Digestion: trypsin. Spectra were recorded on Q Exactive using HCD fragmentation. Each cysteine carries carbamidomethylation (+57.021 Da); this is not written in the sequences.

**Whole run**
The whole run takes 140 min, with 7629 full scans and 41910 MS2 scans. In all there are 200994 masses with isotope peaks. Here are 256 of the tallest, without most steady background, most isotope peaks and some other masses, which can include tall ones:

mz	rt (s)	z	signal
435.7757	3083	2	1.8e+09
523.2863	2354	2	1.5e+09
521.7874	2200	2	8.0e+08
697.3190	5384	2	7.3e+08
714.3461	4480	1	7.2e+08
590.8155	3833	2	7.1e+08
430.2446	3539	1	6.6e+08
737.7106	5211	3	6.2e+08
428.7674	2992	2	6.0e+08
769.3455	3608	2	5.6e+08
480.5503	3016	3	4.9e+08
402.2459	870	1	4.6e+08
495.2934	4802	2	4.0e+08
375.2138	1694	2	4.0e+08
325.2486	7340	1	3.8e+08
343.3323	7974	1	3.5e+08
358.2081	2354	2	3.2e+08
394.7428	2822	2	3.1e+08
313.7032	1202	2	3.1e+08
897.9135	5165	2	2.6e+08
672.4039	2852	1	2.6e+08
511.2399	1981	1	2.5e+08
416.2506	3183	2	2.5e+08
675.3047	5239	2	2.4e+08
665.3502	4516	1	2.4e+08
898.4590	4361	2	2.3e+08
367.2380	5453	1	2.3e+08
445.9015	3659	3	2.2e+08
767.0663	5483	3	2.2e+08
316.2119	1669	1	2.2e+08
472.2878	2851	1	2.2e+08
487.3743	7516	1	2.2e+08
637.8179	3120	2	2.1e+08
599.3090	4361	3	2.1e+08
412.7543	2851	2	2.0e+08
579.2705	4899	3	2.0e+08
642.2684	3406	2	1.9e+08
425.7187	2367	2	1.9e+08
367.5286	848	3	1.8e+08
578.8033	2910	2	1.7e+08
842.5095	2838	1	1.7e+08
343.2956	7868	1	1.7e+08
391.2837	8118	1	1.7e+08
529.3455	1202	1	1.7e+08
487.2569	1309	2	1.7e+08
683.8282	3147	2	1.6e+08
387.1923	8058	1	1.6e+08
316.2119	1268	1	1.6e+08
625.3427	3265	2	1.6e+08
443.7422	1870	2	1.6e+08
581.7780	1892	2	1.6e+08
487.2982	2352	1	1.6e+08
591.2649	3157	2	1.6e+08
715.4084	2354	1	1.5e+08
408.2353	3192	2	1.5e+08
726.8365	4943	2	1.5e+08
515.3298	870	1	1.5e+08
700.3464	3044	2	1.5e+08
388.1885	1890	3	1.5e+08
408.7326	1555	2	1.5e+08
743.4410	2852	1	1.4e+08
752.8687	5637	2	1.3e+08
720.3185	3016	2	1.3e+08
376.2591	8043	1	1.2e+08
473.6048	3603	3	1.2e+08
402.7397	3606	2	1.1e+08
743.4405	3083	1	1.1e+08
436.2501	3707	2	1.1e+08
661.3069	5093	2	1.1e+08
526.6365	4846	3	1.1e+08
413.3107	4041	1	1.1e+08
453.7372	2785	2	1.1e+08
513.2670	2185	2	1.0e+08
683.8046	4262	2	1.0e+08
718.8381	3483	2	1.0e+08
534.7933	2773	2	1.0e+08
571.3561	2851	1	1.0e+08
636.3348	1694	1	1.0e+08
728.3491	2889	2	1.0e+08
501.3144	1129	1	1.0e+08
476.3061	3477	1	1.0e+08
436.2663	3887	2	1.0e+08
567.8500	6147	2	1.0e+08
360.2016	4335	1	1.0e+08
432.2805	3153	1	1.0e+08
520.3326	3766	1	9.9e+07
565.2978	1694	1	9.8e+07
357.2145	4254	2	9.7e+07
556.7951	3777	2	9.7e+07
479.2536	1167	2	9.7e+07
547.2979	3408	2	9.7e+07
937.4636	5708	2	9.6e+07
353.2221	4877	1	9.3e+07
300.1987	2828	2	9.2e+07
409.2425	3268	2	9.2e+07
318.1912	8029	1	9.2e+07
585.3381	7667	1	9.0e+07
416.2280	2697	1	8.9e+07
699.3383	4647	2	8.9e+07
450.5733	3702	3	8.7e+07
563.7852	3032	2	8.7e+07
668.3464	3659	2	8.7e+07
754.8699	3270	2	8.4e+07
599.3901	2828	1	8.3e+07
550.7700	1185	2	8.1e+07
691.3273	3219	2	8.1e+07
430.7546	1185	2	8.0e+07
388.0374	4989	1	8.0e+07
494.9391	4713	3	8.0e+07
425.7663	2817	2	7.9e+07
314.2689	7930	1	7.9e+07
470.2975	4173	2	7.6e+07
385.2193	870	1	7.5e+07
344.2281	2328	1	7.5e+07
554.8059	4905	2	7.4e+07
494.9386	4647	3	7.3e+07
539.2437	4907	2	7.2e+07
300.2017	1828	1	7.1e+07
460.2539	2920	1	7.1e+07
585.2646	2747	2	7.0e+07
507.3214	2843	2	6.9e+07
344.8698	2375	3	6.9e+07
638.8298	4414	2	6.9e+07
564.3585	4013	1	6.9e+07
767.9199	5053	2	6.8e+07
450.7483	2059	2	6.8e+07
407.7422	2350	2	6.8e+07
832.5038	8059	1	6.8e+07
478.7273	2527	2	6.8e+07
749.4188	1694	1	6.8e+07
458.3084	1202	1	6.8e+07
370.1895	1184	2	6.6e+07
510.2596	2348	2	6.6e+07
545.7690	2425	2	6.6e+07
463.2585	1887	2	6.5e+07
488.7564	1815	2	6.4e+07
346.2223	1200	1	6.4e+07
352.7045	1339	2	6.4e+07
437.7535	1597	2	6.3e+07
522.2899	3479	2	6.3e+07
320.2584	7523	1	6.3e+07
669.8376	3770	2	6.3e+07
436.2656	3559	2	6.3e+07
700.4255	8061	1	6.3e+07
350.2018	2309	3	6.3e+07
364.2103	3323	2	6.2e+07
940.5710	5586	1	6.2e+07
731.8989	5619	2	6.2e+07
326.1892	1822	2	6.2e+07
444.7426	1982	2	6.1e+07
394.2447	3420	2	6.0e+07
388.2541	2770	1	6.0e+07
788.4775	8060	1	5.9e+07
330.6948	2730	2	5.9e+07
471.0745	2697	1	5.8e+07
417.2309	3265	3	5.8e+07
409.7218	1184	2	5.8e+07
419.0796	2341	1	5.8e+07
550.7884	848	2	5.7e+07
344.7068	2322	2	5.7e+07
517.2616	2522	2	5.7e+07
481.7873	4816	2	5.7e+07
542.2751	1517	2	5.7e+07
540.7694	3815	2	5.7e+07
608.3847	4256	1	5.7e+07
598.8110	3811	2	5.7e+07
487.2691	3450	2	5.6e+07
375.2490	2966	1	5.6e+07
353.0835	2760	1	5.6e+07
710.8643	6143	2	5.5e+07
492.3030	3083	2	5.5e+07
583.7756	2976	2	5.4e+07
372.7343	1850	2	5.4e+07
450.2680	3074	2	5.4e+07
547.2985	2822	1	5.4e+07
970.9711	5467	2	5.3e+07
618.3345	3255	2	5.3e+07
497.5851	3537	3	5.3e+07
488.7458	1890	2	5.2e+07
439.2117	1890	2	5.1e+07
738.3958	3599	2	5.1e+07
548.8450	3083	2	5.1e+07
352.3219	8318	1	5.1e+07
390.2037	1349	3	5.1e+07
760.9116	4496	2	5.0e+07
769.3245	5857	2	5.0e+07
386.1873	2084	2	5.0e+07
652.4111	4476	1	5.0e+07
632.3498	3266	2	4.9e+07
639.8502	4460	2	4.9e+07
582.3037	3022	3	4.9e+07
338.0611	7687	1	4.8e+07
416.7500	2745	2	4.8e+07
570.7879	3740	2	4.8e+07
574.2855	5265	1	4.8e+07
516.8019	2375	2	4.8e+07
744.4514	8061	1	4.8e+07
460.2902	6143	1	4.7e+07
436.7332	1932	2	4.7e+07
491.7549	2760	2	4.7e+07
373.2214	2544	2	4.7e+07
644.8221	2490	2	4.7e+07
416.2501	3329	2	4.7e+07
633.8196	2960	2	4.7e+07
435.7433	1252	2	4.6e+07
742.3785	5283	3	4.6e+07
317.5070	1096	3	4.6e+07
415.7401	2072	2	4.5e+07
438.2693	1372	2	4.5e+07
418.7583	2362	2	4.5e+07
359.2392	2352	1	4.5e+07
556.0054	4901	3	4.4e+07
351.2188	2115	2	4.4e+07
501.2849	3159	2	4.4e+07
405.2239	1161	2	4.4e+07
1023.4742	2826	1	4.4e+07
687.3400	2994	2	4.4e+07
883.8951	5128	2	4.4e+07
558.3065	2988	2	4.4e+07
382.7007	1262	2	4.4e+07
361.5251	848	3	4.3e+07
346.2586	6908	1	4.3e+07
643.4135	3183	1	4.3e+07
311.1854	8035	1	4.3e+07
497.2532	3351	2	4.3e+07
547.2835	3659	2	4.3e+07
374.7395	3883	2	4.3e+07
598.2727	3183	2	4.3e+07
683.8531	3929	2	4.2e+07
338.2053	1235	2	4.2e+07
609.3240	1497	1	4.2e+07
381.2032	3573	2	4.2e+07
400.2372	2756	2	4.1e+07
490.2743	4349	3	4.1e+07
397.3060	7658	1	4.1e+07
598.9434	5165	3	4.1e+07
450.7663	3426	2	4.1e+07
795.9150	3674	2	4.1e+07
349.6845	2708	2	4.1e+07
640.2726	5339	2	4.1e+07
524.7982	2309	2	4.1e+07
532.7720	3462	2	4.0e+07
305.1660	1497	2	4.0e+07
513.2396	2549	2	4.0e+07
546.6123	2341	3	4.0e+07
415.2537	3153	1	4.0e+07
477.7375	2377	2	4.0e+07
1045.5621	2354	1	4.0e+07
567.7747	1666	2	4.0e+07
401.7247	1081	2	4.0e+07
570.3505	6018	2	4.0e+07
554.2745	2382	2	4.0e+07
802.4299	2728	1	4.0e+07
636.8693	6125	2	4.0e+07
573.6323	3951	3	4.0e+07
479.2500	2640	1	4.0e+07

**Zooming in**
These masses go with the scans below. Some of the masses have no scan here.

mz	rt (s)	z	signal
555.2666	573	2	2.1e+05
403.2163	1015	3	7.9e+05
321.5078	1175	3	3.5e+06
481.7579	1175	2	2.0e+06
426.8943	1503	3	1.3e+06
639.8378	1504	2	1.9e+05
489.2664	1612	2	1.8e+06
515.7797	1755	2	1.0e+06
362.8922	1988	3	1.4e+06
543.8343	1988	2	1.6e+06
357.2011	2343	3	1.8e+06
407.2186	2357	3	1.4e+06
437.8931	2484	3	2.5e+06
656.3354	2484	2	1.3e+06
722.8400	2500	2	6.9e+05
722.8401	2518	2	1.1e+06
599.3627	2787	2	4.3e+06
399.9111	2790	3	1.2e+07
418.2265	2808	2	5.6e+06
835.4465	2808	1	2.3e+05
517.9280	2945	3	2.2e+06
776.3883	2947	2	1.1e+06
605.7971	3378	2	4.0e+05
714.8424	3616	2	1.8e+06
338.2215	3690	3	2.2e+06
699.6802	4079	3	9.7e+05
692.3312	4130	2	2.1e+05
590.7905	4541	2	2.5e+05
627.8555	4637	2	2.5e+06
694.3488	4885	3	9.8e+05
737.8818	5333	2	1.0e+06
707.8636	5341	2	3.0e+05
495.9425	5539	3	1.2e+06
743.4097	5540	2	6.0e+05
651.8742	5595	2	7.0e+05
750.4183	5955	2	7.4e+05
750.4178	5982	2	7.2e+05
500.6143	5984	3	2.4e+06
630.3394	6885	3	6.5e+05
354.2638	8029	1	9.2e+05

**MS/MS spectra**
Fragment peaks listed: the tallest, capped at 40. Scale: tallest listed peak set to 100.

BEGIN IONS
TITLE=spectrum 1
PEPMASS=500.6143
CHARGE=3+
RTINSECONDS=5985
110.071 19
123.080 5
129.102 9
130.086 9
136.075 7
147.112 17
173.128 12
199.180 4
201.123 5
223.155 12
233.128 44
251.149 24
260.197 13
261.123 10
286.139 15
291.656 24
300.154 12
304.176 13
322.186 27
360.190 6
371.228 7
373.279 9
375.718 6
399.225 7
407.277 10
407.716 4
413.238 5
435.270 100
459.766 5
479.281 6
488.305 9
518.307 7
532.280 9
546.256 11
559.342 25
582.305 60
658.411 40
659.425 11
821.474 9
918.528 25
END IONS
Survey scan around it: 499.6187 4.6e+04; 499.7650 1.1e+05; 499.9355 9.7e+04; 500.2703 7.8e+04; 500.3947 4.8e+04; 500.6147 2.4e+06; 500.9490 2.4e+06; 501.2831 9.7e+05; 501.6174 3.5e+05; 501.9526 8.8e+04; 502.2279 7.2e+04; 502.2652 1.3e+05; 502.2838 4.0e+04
Interpretation: no peptide assigned

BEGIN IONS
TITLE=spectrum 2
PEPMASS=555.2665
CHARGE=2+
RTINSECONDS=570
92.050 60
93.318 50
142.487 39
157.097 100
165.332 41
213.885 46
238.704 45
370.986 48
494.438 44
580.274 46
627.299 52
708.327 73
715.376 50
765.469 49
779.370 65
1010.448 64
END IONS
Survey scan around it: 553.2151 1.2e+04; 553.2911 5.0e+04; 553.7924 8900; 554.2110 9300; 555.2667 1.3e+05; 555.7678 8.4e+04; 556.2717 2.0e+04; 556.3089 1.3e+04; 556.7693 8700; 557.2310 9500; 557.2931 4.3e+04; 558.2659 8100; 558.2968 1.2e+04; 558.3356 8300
Interpretation: VGSSAQTNAM[Oxidation]K
Posterior probability: 99%
Explained peaks:
m/z 157.097: b2
m/z 580.274: y5
m/z 708.327: y6
m/z 779.370: y7
m/z 1010.448: y10

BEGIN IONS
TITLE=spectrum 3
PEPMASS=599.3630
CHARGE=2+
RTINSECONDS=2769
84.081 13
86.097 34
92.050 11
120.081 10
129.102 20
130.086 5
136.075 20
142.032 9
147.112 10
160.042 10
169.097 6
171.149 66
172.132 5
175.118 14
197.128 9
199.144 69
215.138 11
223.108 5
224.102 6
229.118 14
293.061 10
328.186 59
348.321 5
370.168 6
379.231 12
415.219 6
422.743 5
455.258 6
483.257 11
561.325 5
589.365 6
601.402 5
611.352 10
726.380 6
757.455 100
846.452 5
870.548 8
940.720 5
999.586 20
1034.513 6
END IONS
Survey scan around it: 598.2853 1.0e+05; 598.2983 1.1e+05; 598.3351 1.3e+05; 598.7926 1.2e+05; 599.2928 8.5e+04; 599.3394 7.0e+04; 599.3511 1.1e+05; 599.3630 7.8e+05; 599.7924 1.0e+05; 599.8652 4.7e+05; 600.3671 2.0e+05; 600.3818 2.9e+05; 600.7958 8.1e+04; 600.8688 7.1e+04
Interpretation: VVEIPASNVK[Methyl]K
Posterior probability: 85%
Explained peaks:
m/z 84.081: Imm-K-NH3
m/z 86.097: Imm-L/I
m/z 129.102: y1-H2O
m/z 130.086: y1-NH3
m/z 147.112: y1
m/z 169.097: int PA
m/z 171.149: a2
m/z 199.144: b2
m/z 229.118: int VE
m/z 328.186: b3
m/z 379.231: y7++
m/z 589.365: y5
m/z 611.352: int PASNVK[Methyl]
m/z 757.455: y7
m/z 999.586: y9

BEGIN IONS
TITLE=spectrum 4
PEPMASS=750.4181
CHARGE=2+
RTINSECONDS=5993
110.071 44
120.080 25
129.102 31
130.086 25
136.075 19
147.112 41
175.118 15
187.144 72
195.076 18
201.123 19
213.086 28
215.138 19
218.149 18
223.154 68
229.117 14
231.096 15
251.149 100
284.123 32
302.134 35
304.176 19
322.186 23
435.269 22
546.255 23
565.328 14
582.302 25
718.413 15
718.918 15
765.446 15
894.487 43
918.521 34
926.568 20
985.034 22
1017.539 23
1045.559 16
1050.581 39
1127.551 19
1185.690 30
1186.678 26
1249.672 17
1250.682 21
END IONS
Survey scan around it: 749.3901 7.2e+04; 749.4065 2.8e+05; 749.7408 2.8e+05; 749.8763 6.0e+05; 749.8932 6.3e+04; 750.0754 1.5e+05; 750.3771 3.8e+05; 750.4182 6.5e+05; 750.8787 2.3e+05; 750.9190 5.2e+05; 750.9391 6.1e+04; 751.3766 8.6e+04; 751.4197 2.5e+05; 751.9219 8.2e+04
Interpretation: unassigned

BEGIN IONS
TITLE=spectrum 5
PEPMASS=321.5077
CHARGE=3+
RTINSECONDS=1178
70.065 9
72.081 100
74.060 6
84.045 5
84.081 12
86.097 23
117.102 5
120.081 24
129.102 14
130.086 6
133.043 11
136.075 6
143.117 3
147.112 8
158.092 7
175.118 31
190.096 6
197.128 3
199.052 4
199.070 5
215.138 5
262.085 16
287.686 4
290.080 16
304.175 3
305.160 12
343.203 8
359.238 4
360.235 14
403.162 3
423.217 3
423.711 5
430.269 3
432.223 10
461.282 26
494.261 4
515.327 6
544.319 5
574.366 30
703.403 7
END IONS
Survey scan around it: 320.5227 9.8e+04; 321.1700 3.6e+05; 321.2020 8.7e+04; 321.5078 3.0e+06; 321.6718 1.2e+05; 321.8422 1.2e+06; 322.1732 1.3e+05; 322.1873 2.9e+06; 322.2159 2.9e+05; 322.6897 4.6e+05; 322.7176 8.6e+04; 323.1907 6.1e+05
Interpretation: VCELTGKR
Posterior probability: 98%
Explained peaks:
m/z 72.081: Imm-V
m/z 74.060: Imm-T
m/z 84.045: Imm-E-H2O
m/z 84.081: Imm-K-NH3
m/z 86.097: Imm-L/I
m/z 133.043: Imm-C(cam)
m/z 158.092: y1-NH3
m/z 175.118: y1
m/z 197.128: int LT-H2O
m/z 215.138: int LT
m/z 262.085: int CE-CO
m/z 287.686: y5++
m/z 290.080: int CE
m/z 360.235: y3
m/z 403.162: int CEL
m/z 423.217: y7-H2O++
m/z 423.711: y7-NH3++
m/z 432.223: y7++
m/z 461.282: y4
m/z 574.366: y5
m/z 703.403: y6

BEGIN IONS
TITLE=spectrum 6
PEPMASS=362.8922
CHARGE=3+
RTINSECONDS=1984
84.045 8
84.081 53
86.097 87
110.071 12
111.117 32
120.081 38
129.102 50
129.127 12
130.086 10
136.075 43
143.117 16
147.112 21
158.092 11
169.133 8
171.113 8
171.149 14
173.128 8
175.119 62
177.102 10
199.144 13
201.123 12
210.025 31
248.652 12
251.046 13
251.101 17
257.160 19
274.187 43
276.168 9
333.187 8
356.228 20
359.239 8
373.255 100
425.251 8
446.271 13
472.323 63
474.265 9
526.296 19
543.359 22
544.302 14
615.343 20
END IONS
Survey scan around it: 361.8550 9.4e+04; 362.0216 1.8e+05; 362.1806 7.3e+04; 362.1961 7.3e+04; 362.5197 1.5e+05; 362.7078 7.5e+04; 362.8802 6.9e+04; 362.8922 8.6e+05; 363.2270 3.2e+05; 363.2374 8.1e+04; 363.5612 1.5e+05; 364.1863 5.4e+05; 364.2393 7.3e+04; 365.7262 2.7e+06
Interpretation: KGAVSTAVVVR
Posterior probability: 99%
Explained peaks:
m/z 84.081: Imm-K-NH3
m/z 120.081: b3-H2O++
m/z 143.117: int AV-CO
m/z 158.092: y1-NH3
m/z 171.113: int AV
m/z 171.149: int VV-CO
m/z 175.119: y1
m/z 199.144: int VV
m/z 257.160: b3
m/z 274.187: y2
m/z 356.228: b4
m/z 373.255: y3
m/z 425.251: b5-H2O
m/z 472.323: y4
m/z 526.296: b6-H2O
m/z 543.359: y5
m/z 544.302: b6
m/z 615.343: b7

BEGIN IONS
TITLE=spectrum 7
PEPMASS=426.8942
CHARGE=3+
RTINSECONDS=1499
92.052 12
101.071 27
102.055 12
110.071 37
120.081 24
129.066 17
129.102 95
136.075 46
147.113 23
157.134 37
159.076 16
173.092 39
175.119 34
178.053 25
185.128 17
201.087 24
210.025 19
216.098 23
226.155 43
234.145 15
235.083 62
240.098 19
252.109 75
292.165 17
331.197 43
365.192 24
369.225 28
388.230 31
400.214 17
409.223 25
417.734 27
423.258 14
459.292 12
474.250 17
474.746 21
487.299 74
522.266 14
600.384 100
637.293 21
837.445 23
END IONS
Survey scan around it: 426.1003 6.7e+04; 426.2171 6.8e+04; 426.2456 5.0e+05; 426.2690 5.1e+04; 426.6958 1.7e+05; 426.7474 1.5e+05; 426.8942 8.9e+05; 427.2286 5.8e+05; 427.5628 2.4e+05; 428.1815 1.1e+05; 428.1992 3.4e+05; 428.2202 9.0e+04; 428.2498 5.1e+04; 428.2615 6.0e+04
Interpretation: IAEQTNYKPKS
Posterior probability: 85%
Explained peaks:
m/z 101.071: Imm-Q
m/z 102.055: Imm-E
m/z 136.075: Imm-Y
m/z 157.134: a2
m/z 185.128: b2
m/z 234.145: y2
m/z 331.197: y3
m/z 459.292: y4
m/z 474.250: y8-H2O++
m/z 474.746: b8++
m/z 837.445: y7

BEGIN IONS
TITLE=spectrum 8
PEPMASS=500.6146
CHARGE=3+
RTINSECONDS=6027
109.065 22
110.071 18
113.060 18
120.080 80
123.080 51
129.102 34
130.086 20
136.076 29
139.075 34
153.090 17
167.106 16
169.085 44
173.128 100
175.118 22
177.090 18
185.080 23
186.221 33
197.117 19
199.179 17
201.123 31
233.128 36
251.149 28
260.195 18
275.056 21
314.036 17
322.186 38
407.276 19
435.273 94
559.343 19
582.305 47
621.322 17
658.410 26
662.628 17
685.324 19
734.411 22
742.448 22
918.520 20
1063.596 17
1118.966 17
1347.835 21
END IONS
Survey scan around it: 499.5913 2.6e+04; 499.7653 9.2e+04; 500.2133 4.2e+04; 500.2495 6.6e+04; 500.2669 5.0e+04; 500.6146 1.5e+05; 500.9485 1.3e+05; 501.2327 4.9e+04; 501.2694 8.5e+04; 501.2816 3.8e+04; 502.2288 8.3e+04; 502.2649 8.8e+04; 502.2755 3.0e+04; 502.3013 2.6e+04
Interpretation: unknown

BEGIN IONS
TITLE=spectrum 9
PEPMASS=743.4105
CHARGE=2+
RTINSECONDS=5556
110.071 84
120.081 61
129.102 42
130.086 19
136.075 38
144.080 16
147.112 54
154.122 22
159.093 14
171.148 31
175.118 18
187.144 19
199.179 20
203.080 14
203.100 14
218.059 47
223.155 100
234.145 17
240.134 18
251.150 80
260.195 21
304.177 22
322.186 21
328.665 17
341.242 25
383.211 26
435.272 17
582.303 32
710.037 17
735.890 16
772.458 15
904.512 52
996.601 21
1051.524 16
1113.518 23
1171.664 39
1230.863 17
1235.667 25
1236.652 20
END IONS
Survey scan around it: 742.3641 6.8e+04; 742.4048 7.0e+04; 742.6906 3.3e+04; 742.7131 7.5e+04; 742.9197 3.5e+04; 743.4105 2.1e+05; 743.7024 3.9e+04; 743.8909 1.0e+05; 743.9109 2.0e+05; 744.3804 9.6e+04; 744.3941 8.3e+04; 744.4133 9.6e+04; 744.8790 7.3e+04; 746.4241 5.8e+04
Interpretation: HLALM[Oxidation]PYVGDLLK
Posterior probability: 99%
Explained peaks:
m/z 110.071: Imm-H
m/z 129.102: y1-H2O
m/z 130.086: y1-NH3
m/z 136.075: Imm-Y
m/z 147.112: y1
m/z 223.155: a2
m/z 251.150: b2
m/z 260.195: y2
m/z 304.177: b3-H2O
m/z 322.186: b3
m/z 435.272: b4
m/z 582.303: b5
m/z 904.512: y8
m/z 1171.664: y11-CH4SO
m/z 1235.667: y11

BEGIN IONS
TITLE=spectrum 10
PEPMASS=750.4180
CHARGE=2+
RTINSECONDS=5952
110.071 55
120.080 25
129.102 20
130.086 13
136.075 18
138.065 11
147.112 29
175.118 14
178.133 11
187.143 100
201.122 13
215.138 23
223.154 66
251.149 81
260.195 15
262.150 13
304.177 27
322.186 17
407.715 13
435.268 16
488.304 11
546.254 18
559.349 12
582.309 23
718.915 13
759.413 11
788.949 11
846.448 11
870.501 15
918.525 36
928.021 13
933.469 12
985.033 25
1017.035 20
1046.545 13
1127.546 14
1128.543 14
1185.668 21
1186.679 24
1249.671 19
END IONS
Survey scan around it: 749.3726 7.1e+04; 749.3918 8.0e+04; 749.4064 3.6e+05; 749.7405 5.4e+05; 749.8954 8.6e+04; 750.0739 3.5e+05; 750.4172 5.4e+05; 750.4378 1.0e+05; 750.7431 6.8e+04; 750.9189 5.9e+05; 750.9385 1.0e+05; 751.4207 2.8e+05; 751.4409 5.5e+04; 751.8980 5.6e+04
Interpretation: not identified

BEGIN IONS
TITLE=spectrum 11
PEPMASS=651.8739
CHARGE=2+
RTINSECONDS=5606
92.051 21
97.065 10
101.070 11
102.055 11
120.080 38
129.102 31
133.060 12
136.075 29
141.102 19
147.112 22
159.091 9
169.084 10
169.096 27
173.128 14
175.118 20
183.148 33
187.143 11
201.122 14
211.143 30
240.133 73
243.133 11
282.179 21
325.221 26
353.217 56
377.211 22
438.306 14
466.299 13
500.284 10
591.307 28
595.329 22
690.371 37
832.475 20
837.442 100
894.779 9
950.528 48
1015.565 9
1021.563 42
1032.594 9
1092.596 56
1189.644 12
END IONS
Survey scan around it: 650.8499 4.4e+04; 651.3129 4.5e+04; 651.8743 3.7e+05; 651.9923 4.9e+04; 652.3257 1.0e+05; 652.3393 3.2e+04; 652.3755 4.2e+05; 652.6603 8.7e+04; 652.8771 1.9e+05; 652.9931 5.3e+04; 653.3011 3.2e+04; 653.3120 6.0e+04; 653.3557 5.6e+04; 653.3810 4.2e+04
Interpretation: LPAALFVVDTTR
Posterior probability: 99%
Explained peaks:
m/z 120.080: Imm-F
m/z 141.102: int PA-CO
m/z 169.096: int PA
m/z 175.118: y1
m/z 183.148: a2
m/z 211.143: b2
m/z 240.133: int PAA
m/z 282.179: b3
m/z 325.221: a4
m/z 353.217: b4
m/z 377.211: y3
m/z 438.306: a5
m/z 466.299: b5
m/z 500.284: int PAALF
m/z 591.307: y5
m/z 595.329: y11++
m/z 690.371: y6
m/z 837.442: y7
m/z 950.528: y8
m/z 1021.563: y9
m/z 1092.596: y10
m/z 1189.644: y11

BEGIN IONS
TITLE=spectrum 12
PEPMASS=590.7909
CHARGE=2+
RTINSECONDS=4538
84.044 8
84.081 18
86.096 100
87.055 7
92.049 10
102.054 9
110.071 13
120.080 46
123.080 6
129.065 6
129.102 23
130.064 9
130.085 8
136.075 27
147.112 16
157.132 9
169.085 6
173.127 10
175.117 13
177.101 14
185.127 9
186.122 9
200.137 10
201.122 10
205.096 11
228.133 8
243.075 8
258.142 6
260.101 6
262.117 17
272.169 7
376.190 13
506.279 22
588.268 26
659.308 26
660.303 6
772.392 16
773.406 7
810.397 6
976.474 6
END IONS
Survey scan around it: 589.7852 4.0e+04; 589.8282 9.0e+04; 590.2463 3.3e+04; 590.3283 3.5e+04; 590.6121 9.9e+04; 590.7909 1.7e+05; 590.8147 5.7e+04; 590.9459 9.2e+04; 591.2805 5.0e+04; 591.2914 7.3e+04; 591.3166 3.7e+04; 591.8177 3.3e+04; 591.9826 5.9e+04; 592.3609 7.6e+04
Interpretation: GFGFIAPDGGSR
Posterior probability: 99%
Explained peaks:
m/z 86.096: Imm-L/I
m/z 120.080: Imm-F
m/z 157.132: int IA-CO
m/z 175.117: y1
m/z 177.101: a2
m/z 185.127: int IA
m/z 205.096: b2
m/z 262.117: b3
m/z 376.190: y4
m/z 588.268: y6
m/z 659.308: y7
m/z 772.392: y8
m/z 976.474: y10

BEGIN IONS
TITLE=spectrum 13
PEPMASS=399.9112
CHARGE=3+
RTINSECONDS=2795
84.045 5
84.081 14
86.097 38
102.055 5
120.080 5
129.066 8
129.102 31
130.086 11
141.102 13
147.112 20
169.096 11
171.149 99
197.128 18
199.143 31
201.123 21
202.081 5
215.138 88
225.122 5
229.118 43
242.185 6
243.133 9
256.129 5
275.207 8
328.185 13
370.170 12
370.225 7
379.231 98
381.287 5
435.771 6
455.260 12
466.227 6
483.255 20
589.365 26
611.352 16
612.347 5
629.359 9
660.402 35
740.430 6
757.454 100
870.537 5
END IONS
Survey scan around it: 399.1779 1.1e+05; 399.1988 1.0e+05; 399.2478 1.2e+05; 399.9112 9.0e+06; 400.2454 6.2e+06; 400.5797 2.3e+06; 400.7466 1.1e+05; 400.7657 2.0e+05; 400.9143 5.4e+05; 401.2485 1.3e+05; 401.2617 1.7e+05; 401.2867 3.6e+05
Interpretation: VVEIPASNVK[Methyl]K
Posterior probability: 45%
Explained peaks:
m/z 84.045: Imm-E-H2O
m/z 84.081: Imm-K-NH3
m/z 86.097: Imm-L/I
m/z 102.055: Imm-E
m/z 129.102: y1-H2O
m/z 130.086: y1-NH3
m/z 141.102: int PA-CO
m/z 147.112: y1
m/z 169.096: int PA
m/z 171.149: a2
m/z 199.143: b2
m/z 201.123: int VE-CO
m/z 202.081: int SN
m/z 215.138: int EI-CO
m/z 225.122: int EI-H2O
m/z 229.118: int VE
m/z 242.185: int VK[Methyl]
m/z 243.133: int EI
m/z 256.129: int PAS
m/z 328.185: b3
m/z 370.170: int PASN
m/z 370.225: y7-H2O++
m/z 379.231: y7++
m/z 435.771: y8++
m/z 589.365: y5
m/z 611.352: int PASNVK[Methyl]
m/z 660.402: y6
m/z 740.430: y7-NH3
m/z 757.454: y7
m/z 870.537: y8

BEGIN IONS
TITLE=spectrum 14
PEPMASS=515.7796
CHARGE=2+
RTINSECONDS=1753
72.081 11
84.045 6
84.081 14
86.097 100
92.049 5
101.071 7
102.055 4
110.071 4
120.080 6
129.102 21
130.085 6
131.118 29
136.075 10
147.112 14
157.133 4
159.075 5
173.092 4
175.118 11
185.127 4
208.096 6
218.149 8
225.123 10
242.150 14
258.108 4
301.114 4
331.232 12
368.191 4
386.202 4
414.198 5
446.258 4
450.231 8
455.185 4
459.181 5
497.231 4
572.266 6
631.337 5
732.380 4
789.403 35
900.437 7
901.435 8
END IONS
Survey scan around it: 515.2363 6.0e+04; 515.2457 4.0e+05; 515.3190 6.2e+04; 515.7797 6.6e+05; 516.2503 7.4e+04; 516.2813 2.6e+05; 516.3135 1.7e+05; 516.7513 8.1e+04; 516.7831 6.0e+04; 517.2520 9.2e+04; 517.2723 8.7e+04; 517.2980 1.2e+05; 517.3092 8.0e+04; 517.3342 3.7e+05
Interpretation: LQGTNADIAK
Posterior probability: 99%
Explained peaks:
m/z 84.045: Imm-Q-NH3
m/z 84.081: Imm-K-NH3
m/z 86.097: Imm-L/I
m/z 101.071: Imm-Q
m/z 129.102: y1-H2O
m/z 130.085: y1-NH3
m/z 147.112: y1
m/z 157.133: int IA-CO
m/z 159.075: int GT
m/z 185.127: int IA
m/z 218.149: y2
m/z 225.123: b2-NH3
m/z 242.150: b2
m/z 301.114: int NAD
m/z 331.232: y3
m/z 386.202: y8-H2O++
m/z 414.198: int NADI
m/z 446.258: y4
m/z 450.231: y9-H2O++
m/z 497.231: b5-NH3
m/z 631.337: y6
m/z 732.380: y7
m/z 789.403: y8
m/z 900.437: y9-NH3
m/z 901.435: y9-NH3 M+1

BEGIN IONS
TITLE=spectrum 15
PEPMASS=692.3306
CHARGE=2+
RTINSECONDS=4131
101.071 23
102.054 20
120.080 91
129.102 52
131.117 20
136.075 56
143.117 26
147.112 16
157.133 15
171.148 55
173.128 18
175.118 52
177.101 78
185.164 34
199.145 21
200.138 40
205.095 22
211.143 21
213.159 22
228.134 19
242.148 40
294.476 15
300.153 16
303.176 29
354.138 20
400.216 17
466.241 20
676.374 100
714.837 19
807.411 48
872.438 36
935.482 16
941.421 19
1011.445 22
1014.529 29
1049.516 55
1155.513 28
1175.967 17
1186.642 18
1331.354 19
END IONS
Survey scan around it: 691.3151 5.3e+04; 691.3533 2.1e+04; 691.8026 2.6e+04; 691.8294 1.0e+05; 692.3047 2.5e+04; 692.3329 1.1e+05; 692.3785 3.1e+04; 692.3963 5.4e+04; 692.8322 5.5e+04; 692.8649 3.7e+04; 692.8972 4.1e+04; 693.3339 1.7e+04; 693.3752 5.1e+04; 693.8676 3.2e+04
Interpretation: GFEGGQMPLYQR isolated at M+1
Posterior probability: 99%
Explained peaks:
m/z 101.071: Imm-Q
m/z 102.054: Imm-E
m/z 120.080: Imm-F
m/z 136.075: Imm-Y
m/z 175.118: y1
m/z 177.101: a2
m/z 205.095: b2
m/z 211.143: int PL
m/z 303.176: y2
m/z 466.241: y3
m/z 676.374: y5
m/z 807.411: y6
m/z 935.482: y7
m/z 1049.516: y9

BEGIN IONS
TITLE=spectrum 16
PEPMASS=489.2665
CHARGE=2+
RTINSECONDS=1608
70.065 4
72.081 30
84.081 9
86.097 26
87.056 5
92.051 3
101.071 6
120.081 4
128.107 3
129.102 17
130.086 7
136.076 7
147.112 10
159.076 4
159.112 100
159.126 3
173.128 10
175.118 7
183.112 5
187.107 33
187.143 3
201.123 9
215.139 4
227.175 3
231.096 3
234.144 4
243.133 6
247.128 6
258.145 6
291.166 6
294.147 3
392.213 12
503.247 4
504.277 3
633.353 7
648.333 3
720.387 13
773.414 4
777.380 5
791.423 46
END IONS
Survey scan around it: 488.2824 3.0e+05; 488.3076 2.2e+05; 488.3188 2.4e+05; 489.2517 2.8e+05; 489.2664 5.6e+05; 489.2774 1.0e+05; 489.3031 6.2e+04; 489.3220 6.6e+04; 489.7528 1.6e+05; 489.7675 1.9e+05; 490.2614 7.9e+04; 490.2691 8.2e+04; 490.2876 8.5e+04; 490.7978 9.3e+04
Interpretation: SVASIQTGSK
Posterior probability: 99%
Explained peaks:
m/z 72.081: Imm-V
m/z 84.081: Imm-K-NH3
m/z 86.097: Imm-L/I
m/z 101.071: Imm-Q
m/z 129.102: y1-H2O
m/z 130.086: y1-NH3
m/z 147.112: y1
m/z 159.076: int AS
m/z 159.112: a2
m/z 173.128: int SI-CO
m/z 183.112: int SI-H2O
m/z 187.107: b2
m/z 201.123: int SI
m/z 234.144: y2
m/z 258.145: b3
m/z 291.166: y3
m/z 392.213: y4
m/z 503.247: y5-NH3
m/z 633.353: y6
m/z 720.387: y7
m/z 773.414: y8-H2O
m/z 791.423: y8

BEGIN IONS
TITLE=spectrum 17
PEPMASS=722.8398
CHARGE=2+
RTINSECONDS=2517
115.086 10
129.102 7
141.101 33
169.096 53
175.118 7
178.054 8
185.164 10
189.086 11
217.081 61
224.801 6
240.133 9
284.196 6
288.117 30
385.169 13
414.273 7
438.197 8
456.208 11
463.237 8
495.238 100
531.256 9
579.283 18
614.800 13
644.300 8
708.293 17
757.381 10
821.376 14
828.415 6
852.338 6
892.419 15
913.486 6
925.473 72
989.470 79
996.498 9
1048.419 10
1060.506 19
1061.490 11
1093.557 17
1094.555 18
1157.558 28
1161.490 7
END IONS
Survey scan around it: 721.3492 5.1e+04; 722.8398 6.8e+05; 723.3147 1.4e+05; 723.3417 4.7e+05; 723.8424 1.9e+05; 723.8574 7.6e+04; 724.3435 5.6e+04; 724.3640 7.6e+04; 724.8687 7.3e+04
Interpretation: TDAPAPAVQE[Methyl]M[Oxidation]ER
Posterior probability: 25%
Other possibilities: TDAPAPAVQEM[Oxidation]E[Methyl]R, 25%
Explained peaks (best match):
m/z 141.101: int AP-CO
m/z 169.096: int AP
m/z 175.118: y1
m/z 189.086: a2
m/z 217.081: b2
m/z 240.133: int APA
m/z 288.117: b3
m/z 385.169: b4
m/z 438.197: b5-H2O
m/z 456.208: b5
m/z 463.237: y8-CH4SO++
m/z 495.238: y8++
m/z 579.283: y10++
m/z 614.800: y11++
m/z 757.381: y6-CH4SO
m/z 821.376: y6
m/z 828.415: y7-CH4SO
m/z 892.419: y7
m/z 925.473: y8-CH4SO
m/z 989.470: y8
m/z 1060.506: y9
m/z 1093.557: y10-CH4SO
m/z 1094.555: y10-CH4SO M+1
m/z 1157.558: y10

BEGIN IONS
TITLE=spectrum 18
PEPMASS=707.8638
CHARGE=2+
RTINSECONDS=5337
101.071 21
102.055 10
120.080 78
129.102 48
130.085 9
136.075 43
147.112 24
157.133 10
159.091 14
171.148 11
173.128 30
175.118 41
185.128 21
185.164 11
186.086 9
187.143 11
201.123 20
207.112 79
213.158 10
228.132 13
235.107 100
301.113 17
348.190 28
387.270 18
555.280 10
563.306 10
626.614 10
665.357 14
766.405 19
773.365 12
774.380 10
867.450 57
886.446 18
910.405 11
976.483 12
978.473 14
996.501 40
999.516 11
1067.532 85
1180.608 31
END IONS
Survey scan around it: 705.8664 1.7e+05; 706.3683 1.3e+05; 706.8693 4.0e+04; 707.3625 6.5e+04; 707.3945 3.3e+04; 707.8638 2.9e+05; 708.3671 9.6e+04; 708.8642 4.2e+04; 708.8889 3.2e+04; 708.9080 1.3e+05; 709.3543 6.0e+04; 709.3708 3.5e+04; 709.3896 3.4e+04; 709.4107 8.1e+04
Interpretation: SFIAETTYDIVR
Posterior probability: 99%
Explained peaks:
m/z 102.055: Imm-E
m/z 120.080: Imm-F
m/z 136.075: Imm-Y
m/z 157.133: int IA-CO
m/z 175.118: y1
m/z 185.128: int IA
m/z 185.164: int IV-CO
m/z 207.112: a2
m/z 213.158: int IV
m/z 235.107: b2
m/z 348.190: b3
m/z 387.270: y3
m/z 665.357: y5
m/z 766.405: y6
m/z 867.450: y7
m/z 996.501: y8
m/z 1067.532: y9
m/z 1180.608: y10

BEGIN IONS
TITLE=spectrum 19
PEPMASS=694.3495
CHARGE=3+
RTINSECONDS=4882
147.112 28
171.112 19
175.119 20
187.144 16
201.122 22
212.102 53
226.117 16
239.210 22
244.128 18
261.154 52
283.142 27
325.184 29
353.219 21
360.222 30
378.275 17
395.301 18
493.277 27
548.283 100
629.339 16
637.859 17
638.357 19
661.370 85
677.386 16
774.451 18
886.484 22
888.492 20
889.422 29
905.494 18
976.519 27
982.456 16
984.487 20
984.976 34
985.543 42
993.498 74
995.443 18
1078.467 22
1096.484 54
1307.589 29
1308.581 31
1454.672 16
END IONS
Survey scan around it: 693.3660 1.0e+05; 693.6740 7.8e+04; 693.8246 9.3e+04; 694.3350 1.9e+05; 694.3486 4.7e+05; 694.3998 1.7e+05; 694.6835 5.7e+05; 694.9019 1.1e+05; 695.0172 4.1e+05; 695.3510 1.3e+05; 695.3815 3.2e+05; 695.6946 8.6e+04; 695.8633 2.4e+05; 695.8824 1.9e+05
Interpretation: IGQTVEHDDTPNILGMVNK
Posterior probability: 99%
Explained peaks:
m/z 147.112: y1
m/z 171.112: b2
m/z 201.122: int TV
m/z 212.102: int PN
m/z 244.128: y2-NH3
m/z 261.154: y2
m/z 325.184: int PNI
m/z 360.222: y3
m/z 493.277: y9++
m/z 548.283: y5
m/z 661.370: y6
m/z 774.451: y7
m/z 888.492: y8
m/z 985.543: y9
m/z 995.443: b9
m/z 1078.467: b10-H2O
m/z 1096.484: b10
m/z 1307.589: b12

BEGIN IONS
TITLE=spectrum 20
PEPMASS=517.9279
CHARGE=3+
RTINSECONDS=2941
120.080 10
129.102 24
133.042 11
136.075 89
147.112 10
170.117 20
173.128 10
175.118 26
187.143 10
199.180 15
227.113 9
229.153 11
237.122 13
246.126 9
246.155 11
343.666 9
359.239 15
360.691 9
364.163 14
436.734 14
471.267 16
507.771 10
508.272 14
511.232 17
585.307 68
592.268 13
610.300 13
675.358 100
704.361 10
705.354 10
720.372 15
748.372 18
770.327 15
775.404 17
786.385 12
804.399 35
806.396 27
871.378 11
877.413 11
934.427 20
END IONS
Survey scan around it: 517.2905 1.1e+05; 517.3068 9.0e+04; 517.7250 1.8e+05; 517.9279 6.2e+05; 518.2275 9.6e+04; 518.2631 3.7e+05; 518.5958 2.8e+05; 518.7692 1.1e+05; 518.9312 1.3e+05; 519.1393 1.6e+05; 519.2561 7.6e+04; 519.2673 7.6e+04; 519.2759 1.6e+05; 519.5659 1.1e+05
Interpretation: SRVQNYEGVCIAR
Posterior probability: 99%
Explained peaks:
m/z 133.042: Imm-C(cam)
m/z 136.075: Imm-Y
m/z 175.118: y1
m/z 227.113: b2-NH3
m/z 246.155: y2
m/z 359.239: y3
m/z 471.267: b4
m/z 585.307: b5
m/z 675.358: y6
m/z 720.372: a6
m/z 748.372: b6
m/z 786.385: y7-H2O
m/z 804.399: y7
m/z 877.413: b7
m/z 934.427: b8

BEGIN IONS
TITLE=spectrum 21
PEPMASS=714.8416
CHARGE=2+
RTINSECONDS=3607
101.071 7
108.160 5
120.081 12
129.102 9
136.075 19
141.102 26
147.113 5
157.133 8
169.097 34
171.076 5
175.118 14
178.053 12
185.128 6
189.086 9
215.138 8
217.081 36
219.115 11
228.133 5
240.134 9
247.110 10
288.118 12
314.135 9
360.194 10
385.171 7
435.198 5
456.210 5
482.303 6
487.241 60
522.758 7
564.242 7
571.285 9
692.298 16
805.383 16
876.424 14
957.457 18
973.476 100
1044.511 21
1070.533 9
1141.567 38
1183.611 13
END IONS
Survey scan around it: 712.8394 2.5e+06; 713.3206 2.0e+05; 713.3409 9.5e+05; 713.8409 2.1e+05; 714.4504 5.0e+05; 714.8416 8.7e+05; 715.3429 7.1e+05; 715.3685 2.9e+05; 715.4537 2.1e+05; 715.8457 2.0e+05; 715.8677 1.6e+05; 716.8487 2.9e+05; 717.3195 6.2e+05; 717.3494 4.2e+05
Interpretation: unassigned

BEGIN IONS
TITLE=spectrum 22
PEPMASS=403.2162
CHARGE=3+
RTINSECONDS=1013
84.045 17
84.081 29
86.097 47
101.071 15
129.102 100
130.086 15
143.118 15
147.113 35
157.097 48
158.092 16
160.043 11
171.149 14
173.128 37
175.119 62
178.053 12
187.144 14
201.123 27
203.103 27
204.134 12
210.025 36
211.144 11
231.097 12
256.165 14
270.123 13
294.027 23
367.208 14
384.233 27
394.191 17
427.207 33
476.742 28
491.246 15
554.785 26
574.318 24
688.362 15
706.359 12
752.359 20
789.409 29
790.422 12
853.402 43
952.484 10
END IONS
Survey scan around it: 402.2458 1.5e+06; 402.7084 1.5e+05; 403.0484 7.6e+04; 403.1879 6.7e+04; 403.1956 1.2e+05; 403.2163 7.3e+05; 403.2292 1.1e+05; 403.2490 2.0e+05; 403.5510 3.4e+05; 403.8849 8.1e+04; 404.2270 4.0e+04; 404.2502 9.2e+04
Interpretation: VGVVTSN[Deamidated]KM[Oxidation]QK
Posterior probability: 50%
Other possibilities: VGVVTSNKM[Oxidation]Q[Deamidated]K, 45%
Explained peaks (best match):
m/z 84.045: Imm-Q-NH3
m/z 84.081: Imm-K-NH3
m/z 101.071: Imm-Q
m/z 129.102: a2
m/z 130.086: y1-NH3
m/z 147.113: y1
m/z 157.097: b2
m/z 256.165: b3
m/z 427.207: y7++
m/z 476.742: y8++
m/z 554.785: y10++
m/z 688.362: y6-CH4SO
m/z 752.359: y6
m/z 789.409: y7-CH4SO
m/z 853.402: y7

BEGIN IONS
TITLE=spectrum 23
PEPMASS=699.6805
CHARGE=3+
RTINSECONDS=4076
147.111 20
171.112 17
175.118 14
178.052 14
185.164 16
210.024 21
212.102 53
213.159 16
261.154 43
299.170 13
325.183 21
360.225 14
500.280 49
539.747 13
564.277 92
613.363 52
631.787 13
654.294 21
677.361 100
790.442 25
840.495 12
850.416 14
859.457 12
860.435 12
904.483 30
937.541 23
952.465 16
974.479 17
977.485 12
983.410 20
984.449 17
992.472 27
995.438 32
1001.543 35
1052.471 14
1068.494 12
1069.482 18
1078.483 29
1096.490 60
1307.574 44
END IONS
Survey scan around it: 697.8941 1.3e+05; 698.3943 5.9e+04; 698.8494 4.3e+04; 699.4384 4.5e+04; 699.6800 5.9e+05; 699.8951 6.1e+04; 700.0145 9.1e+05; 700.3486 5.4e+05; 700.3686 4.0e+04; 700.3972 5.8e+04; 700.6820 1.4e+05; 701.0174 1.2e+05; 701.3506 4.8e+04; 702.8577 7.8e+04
Relative to scan 19, this peptide measures about 15.99 Da heavier. Recurring here: that scan's b2, b9, b10, b12, y1, y2 and y3. Moved by the same mass: scan 19's y5 to 564.277, y6 to 677.361, y7 to 790.442, y8 to 904.483, y9 to 1001.543.
Interpretation: IGQTVEHDDTPNILGM[Oxidation]VNK
Posterior probability: 99%
Explained peaks:
m/z 147.111: y1
m/z 171.112: b2
m/z 212.102: int PN
m/z 261.154: y2
m/z 299.170: b3
m/z 325.183: int PNI
m/z 360.225: y3
m/z 500.280: y5-CH4SO
m/z 539.747: b10-H2O++
m/z 564.277: y5
m/z 613.363: y6-CH4SO
m/z 654.294: b12++
m/z 677.361: y6
m/z 790.442: y7
m/z 904.483: y8
m/z 937.541: y9-CH4SO
m/z 992.472: y18++
m/z 995.438: b9
m/z 1001.543: y9
m/z 1068.494: a10
m/z 1078.483: b10-H2O
m/z 1096.490: b10
m/z 1307.574: b12

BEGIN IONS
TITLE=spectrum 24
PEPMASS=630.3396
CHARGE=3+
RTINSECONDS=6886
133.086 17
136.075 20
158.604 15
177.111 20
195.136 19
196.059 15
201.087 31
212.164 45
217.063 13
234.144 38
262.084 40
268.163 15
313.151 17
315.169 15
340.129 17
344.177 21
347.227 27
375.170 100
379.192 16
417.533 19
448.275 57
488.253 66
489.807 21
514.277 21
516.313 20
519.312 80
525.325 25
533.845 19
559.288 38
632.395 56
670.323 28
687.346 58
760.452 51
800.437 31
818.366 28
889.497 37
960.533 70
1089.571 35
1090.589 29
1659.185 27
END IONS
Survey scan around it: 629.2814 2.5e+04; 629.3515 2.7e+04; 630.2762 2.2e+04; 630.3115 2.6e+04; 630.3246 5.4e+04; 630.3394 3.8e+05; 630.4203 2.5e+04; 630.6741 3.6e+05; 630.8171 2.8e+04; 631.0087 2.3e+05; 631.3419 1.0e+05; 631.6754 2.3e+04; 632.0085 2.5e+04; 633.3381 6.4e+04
Interpretation: M[Oxidation]NLIAQLEAEQIAELGK isolated at M+2
Posterior probability: 40%
Explained peaks:
m/z 262.084: b2
m/z 375.170: b3
m/z 488.253: b4
m/z 559.288: b5
m/z 670.323: b6-NH3
m/z 687.346: b6
m/z 800.437: b7

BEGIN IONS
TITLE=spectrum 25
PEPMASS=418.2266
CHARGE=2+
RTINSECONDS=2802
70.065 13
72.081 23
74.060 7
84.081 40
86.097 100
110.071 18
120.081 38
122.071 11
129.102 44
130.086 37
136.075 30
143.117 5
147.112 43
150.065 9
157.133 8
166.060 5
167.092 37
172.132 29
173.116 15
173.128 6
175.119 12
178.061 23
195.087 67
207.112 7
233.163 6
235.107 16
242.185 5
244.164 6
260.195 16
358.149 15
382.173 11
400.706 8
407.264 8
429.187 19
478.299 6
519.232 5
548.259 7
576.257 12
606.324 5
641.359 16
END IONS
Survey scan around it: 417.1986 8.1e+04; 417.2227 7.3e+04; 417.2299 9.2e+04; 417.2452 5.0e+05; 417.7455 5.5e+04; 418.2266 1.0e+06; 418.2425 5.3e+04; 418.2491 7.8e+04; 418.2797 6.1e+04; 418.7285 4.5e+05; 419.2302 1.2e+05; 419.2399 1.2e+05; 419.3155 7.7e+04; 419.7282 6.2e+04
Interpretation: GHYAFLK
Posterior probability: 95%
Explained peaks:
m/z 84.081: Imm-K-NH3
m/z 86.097: Imm-L/I
m/z 110.071: Imm-H
m/z 120.081: Imm-F
m/z 129.102: y1-H2O
m/z 130.086: y1-NH3
m/z 136.075: Imm-Y
m/z 147.112: y1
m/z 167.092: a2
m/z 195.087: b2
m/z 207.112: int YA-CO
m/z 235.107: int YA
m/z 242.185: y2-H2O
m/z 260.195: y2
m/z 358.149: b3
m/z 382.173: int YAF
m/z 407.264: y3
m/z 429.187: b4
m/z 478.299: y4
m/z 519.232: int HYAF
m/z 548.259: a5
m/z 576.257: b5
m/z 641.359: y5

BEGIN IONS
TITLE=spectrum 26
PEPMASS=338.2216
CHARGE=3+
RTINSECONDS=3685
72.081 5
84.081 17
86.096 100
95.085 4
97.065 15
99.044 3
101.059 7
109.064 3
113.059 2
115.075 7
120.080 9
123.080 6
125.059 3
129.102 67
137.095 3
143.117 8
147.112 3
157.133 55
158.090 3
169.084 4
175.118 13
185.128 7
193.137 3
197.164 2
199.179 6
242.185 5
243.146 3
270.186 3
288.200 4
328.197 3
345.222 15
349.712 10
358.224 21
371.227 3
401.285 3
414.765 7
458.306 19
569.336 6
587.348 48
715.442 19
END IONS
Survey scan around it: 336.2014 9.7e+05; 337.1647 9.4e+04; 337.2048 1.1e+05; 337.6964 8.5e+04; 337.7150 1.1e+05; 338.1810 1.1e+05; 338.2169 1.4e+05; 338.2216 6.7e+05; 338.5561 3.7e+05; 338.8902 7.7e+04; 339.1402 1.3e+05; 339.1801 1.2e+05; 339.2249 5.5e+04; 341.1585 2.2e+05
Interpretation: unidentified

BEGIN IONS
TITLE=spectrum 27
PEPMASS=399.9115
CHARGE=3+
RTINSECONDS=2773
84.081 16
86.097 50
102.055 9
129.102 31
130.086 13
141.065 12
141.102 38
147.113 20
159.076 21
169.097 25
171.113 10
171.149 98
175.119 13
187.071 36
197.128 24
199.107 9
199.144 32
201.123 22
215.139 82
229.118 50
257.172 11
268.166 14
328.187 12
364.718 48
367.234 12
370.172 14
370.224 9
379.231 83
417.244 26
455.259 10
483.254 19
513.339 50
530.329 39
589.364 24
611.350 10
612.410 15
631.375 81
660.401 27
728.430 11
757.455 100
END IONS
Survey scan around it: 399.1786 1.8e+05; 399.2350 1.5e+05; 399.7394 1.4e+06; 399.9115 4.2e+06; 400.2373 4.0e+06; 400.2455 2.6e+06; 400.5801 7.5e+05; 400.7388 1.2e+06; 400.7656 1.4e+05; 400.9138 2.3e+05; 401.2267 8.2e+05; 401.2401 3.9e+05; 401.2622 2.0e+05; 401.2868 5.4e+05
Same neutral mass as scan 3, at another charge and at about the same time. Recurring here: that scan's b2, b3, y1, y5, y7 and y7++.
Interpretation: VVEIPASNVK[Methyl]K
Posterior probability: 85%
Explained peaks:
m/z 84.081: Imm-K-NH3
m/z 86.097: Imm-L/I
m/z 102.055: Imm-E
m/z 129.102: y1-H2O
m/z 130.086: y1-NH3
m/z 147.113: y1
m/z 171.149: a2
m/z 199.144: b2
m/z 328.187: b3
m/z 370.172: int PASN
m/z 370.224: y7-H2O++
m/z 379.231: y7++
m/z 589.364: y5
m/z 611.350: int PASNVK[Methyl]
m/z 660.401: y6
m/z 757.455: y7

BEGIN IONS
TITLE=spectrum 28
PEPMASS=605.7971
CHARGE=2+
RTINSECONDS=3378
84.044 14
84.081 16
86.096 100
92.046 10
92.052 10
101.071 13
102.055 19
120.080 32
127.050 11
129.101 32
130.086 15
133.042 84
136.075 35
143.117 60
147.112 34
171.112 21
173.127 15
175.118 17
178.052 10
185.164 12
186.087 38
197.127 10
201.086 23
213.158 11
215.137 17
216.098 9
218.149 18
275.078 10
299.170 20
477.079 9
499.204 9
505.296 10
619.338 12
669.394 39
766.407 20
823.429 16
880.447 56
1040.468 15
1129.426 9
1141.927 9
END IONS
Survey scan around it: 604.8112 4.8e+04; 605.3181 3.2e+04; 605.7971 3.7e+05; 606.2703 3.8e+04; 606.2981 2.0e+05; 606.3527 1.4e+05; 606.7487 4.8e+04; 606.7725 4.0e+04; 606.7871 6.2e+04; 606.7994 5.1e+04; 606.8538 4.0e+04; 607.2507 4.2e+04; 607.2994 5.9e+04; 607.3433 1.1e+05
Interpretation: GLCGGFNSSIAK
Posterior probability: 99%
Explained peaks:
m/z 84.081: Imm-K-NH3
m/z 86.096: Imm-L/I
m/z 120.080: Imm-F
m/z 129.101: y1-H2O
m/z 130.086: y1-NH3
m/z 133.042: Imm-C(cam)
m/z 143.117: a2
m/z 147.112: y1
m/z 171.112: b2
m/z 218.149: y2
m/z 275.078: int CGG
m/z 505.296: y5
m/z 619.338: y6
m/z 766.407: y7
m/z 823.429: y8
m/z 880.447: y9
m/z 1040.468: y10

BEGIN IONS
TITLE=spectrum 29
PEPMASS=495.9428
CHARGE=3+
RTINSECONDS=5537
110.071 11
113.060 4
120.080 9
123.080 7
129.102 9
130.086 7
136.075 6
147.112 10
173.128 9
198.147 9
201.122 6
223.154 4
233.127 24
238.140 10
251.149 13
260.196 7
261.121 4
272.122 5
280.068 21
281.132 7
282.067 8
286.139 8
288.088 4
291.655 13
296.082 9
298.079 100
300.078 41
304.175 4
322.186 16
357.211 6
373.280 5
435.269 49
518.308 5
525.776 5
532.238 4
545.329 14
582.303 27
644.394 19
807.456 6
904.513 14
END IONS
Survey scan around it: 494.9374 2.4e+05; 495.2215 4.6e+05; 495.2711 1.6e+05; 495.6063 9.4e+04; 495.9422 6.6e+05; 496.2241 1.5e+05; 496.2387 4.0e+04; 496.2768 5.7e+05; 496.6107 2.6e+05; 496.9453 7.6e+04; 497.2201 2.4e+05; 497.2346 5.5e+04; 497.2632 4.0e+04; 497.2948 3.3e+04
The same neutral mass as scan 9, at another charge and at about the same time. Shared peaks include scan 9's b2, b3, b4, b5, y1, y2 and y8.
Interpretation: HLALM[Oxidation]PYVGDLLK
Posterior probability: 99%
Explained peaks:
m/z 110.071: Imm-H
m/z 129.102: y1-H2O
m/z 130.086: y1-NH3
m/z 136.075: Imm-Y
m/z 147.112: y1
m/z 223.154: a2
m/z 233.127: int PY-CO
m/z 251.149: b2
m/z 260.196: y2
m/z 261.121: int PY
m/z 272.122: int VGD
m/z 286.139: int GDL
m/z 291.655: b5++
m/z 304.175: b3-H2O
m/z 322.186: b3
m/z 373.280: y3
m/z 435.269: b4
m/z 518.308: b5-CH4SO
m/z 532.238: int PYVGD
m/z 545.329: y5
m/z 582.303: b5
m/z 644.394: y6
m/z 807.456: y7
m/z 904.513: y8

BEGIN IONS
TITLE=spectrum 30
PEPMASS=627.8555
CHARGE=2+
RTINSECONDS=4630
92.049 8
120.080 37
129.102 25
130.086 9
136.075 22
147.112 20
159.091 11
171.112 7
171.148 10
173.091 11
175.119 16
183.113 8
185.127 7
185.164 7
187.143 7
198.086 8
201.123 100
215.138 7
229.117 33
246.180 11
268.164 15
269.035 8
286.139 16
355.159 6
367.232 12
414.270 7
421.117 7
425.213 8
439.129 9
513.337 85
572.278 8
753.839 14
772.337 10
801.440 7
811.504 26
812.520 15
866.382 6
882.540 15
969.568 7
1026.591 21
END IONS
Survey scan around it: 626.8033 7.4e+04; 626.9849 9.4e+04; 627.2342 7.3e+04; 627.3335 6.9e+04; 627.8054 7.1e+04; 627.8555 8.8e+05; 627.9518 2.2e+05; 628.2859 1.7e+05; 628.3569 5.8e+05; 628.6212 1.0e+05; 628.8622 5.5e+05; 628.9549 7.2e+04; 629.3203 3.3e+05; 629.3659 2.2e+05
Interpretation: DLGSAGQIPGLVK
Posterior probability: 99%
Explained peaks:
m/z 129.102: y1-H2O
m/z 130.086: y1-NH3
m/z 147.112: y1
m/z 171.112: int LG
m/z 201.123: a2
m/z 229.117: b2
m/z 246.180: y2
m/z 268.164: int IPG
m/z 286.139: b3
m/z 355.159: b4-H2O
m/z 367.232: int PGLV
m/z 513.337: y5
m/z 811.504: y8
m/z 882.540: y9
m/z 969.568: y10
m/z 1026.591: y11

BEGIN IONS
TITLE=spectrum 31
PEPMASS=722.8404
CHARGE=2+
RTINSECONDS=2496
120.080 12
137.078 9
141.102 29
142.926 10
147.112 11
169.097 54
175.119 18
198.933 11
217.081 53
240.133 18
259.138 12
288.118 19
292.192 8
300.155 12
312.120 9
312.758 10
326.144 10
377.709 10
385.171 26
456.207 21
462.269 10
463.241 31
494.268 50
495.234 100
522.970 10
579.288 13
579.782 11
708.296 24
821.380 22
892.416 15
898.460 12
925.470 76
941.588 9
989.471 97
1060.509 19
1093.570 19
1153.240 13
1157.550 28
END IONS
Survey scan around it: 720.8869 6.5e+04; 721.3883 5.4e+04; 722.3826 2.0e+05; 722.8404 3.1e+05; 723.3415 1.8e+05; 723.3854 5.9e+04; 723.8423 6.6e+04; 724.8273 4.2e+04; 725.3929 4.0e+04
Interpretation: TDAPAPAVQE[Methyl]M[Oxidation]ER
Posterior probability: 25%
Other possibilities: TDAPAPAVQEM[Oxidation]E[Methyl]R, 25%
Explained peaks (best match):
m/z 141.102: int AP-CO
m/z 169.097: int AP
m/z 175.119: y1
m/z 217.081: b2
m/z 240.133: int APA
m/z 288.118: b3
m/z 385.171: b4
m/z 456.207: b5
m/z 463.241: y8-CH4SO++
m/z 495.234: y8++
m/z 579.288: y10++
m/z 821.380: y6
m/z 892.416: y7
m/z 925.470: y8-CH4SO
m/z 989.471: y8
m/z 1060.509: y9
m/z 1157.550: y10

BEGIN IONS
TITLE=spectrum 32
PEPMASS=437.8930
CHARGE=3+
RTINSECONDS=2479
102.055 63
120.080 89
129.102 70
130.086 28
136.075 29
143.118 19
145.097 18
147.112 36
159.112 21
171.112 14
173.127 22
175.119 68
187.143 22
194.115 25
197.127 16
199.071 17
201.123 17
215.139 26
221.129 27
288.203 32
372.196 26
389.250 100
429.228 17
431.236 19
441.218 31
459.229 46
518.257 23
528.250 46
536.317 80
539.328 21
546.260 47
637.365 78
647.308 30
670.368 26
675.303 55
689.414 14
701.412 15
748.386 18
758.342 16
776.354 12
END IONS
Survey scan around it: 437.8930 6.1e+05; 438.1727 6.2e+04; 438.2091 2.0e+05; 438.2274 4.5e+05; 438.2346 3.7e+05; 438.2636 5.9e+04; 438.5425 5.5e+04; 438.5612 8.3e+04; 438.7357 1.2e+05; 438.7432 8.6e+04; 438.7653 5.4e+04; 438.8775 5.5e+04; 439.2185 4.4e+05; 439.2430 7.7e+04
Interpretation: RGTGSSQ[Deamidated]TFTIR
Posterior probability: 99%
Explained peaks:
m/z 120.080: Imm-F
m/z 175.119: y1
m/z 187.143: int TI-CO
m/z 197.127: int TI-H2O
m/z 215.139: int TI
m/z 288.203: y2
m/z 372.196: b4
m/z 389.250: y3
m/z 431.236: a5
m/z 441.218: b5-H2O
m/z 459.229: b5
m/z 528.250: b6-H2O
m/z 536.317: y4
m/z 546.260: b6
m/z 637.365: y5
m/z 647.308: a7
m/z 675.303: b7
m/z 758.342: b8-H2O
m/z 776.354: b8

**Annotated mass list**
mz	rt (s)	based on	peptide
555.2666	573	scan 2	VGSSAQTNAM[Oxidation]K
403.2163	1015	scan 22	VGVVTSN[Deamidated]KM[Oxidation]QK (site uncertain)
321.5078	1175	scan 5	VCELTGKR
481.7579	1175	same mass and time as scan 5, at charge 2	VCELTGKR
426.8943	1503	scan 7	IAEQTNYKPKS
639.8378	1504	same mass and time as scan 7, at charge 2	IAEQTNYKPKS
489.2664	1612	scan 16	SVASIQTGSK
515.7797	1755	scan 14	LQGTNADIAK
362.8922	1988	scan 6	KGAVSTAVVVR
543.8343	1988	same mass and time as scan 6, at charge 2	KGAVSTAVVVR
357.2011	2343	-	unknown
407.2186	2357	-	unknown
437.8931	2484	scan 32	RGTGSSQ[Deamidated]TFTIR
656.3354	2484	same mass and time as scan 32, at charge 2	RGTGSSQ[Deamidated]TFTIR
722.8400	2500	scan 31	TDAPAPAVQE[Methyl]M[Oxidation]ER (only a guess)
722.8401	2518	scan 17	TDAPAPAVQE[Methyl]M[Oxidation]ER (only a guess)
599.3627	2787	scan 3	VVEIPASNVK[Methyl]K
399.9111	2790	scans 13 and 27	VVEIPASNVK[Methyl]K
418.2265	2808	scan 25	GHYAFLK
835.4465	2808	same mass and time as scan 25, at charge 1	GHYAFLK
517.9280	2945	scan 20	SRVQNYEGVCIAR
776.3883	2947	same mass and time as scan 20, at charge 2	SRVQNYEGVCIAR
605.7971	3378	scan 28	GLCGGFNSSIAK
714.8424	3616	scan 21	unknown
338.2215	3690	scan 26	unknown
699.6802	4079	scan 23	IGQTVEHDDTPNILGM[Oxidation]VNK
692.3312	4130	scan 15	GFEGGQMPLYQR isolated at M+1
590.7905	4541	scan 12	GFGFIAPDGGSR
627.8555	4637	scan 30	DLGSAGQIPGLVK
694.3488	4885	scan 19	IGQTVEHDDTPNILGMVNK
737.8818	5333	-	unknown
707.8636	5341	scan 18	SFIAETTYDIVR
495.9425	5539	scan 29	HLALM[Oxidation]PYVGDLLK
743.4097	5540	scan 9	HLALM[Oxidation]PYVGDLLK
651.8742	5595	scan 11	LPAALFVVDTTR
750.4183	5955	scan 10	unknown
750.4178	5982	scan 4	unknown
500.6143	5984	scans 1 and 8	unknown
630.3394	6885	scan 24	M[Oxidation]NLIAQLEAEQIAELGK isolated at M+2 (only a guess)
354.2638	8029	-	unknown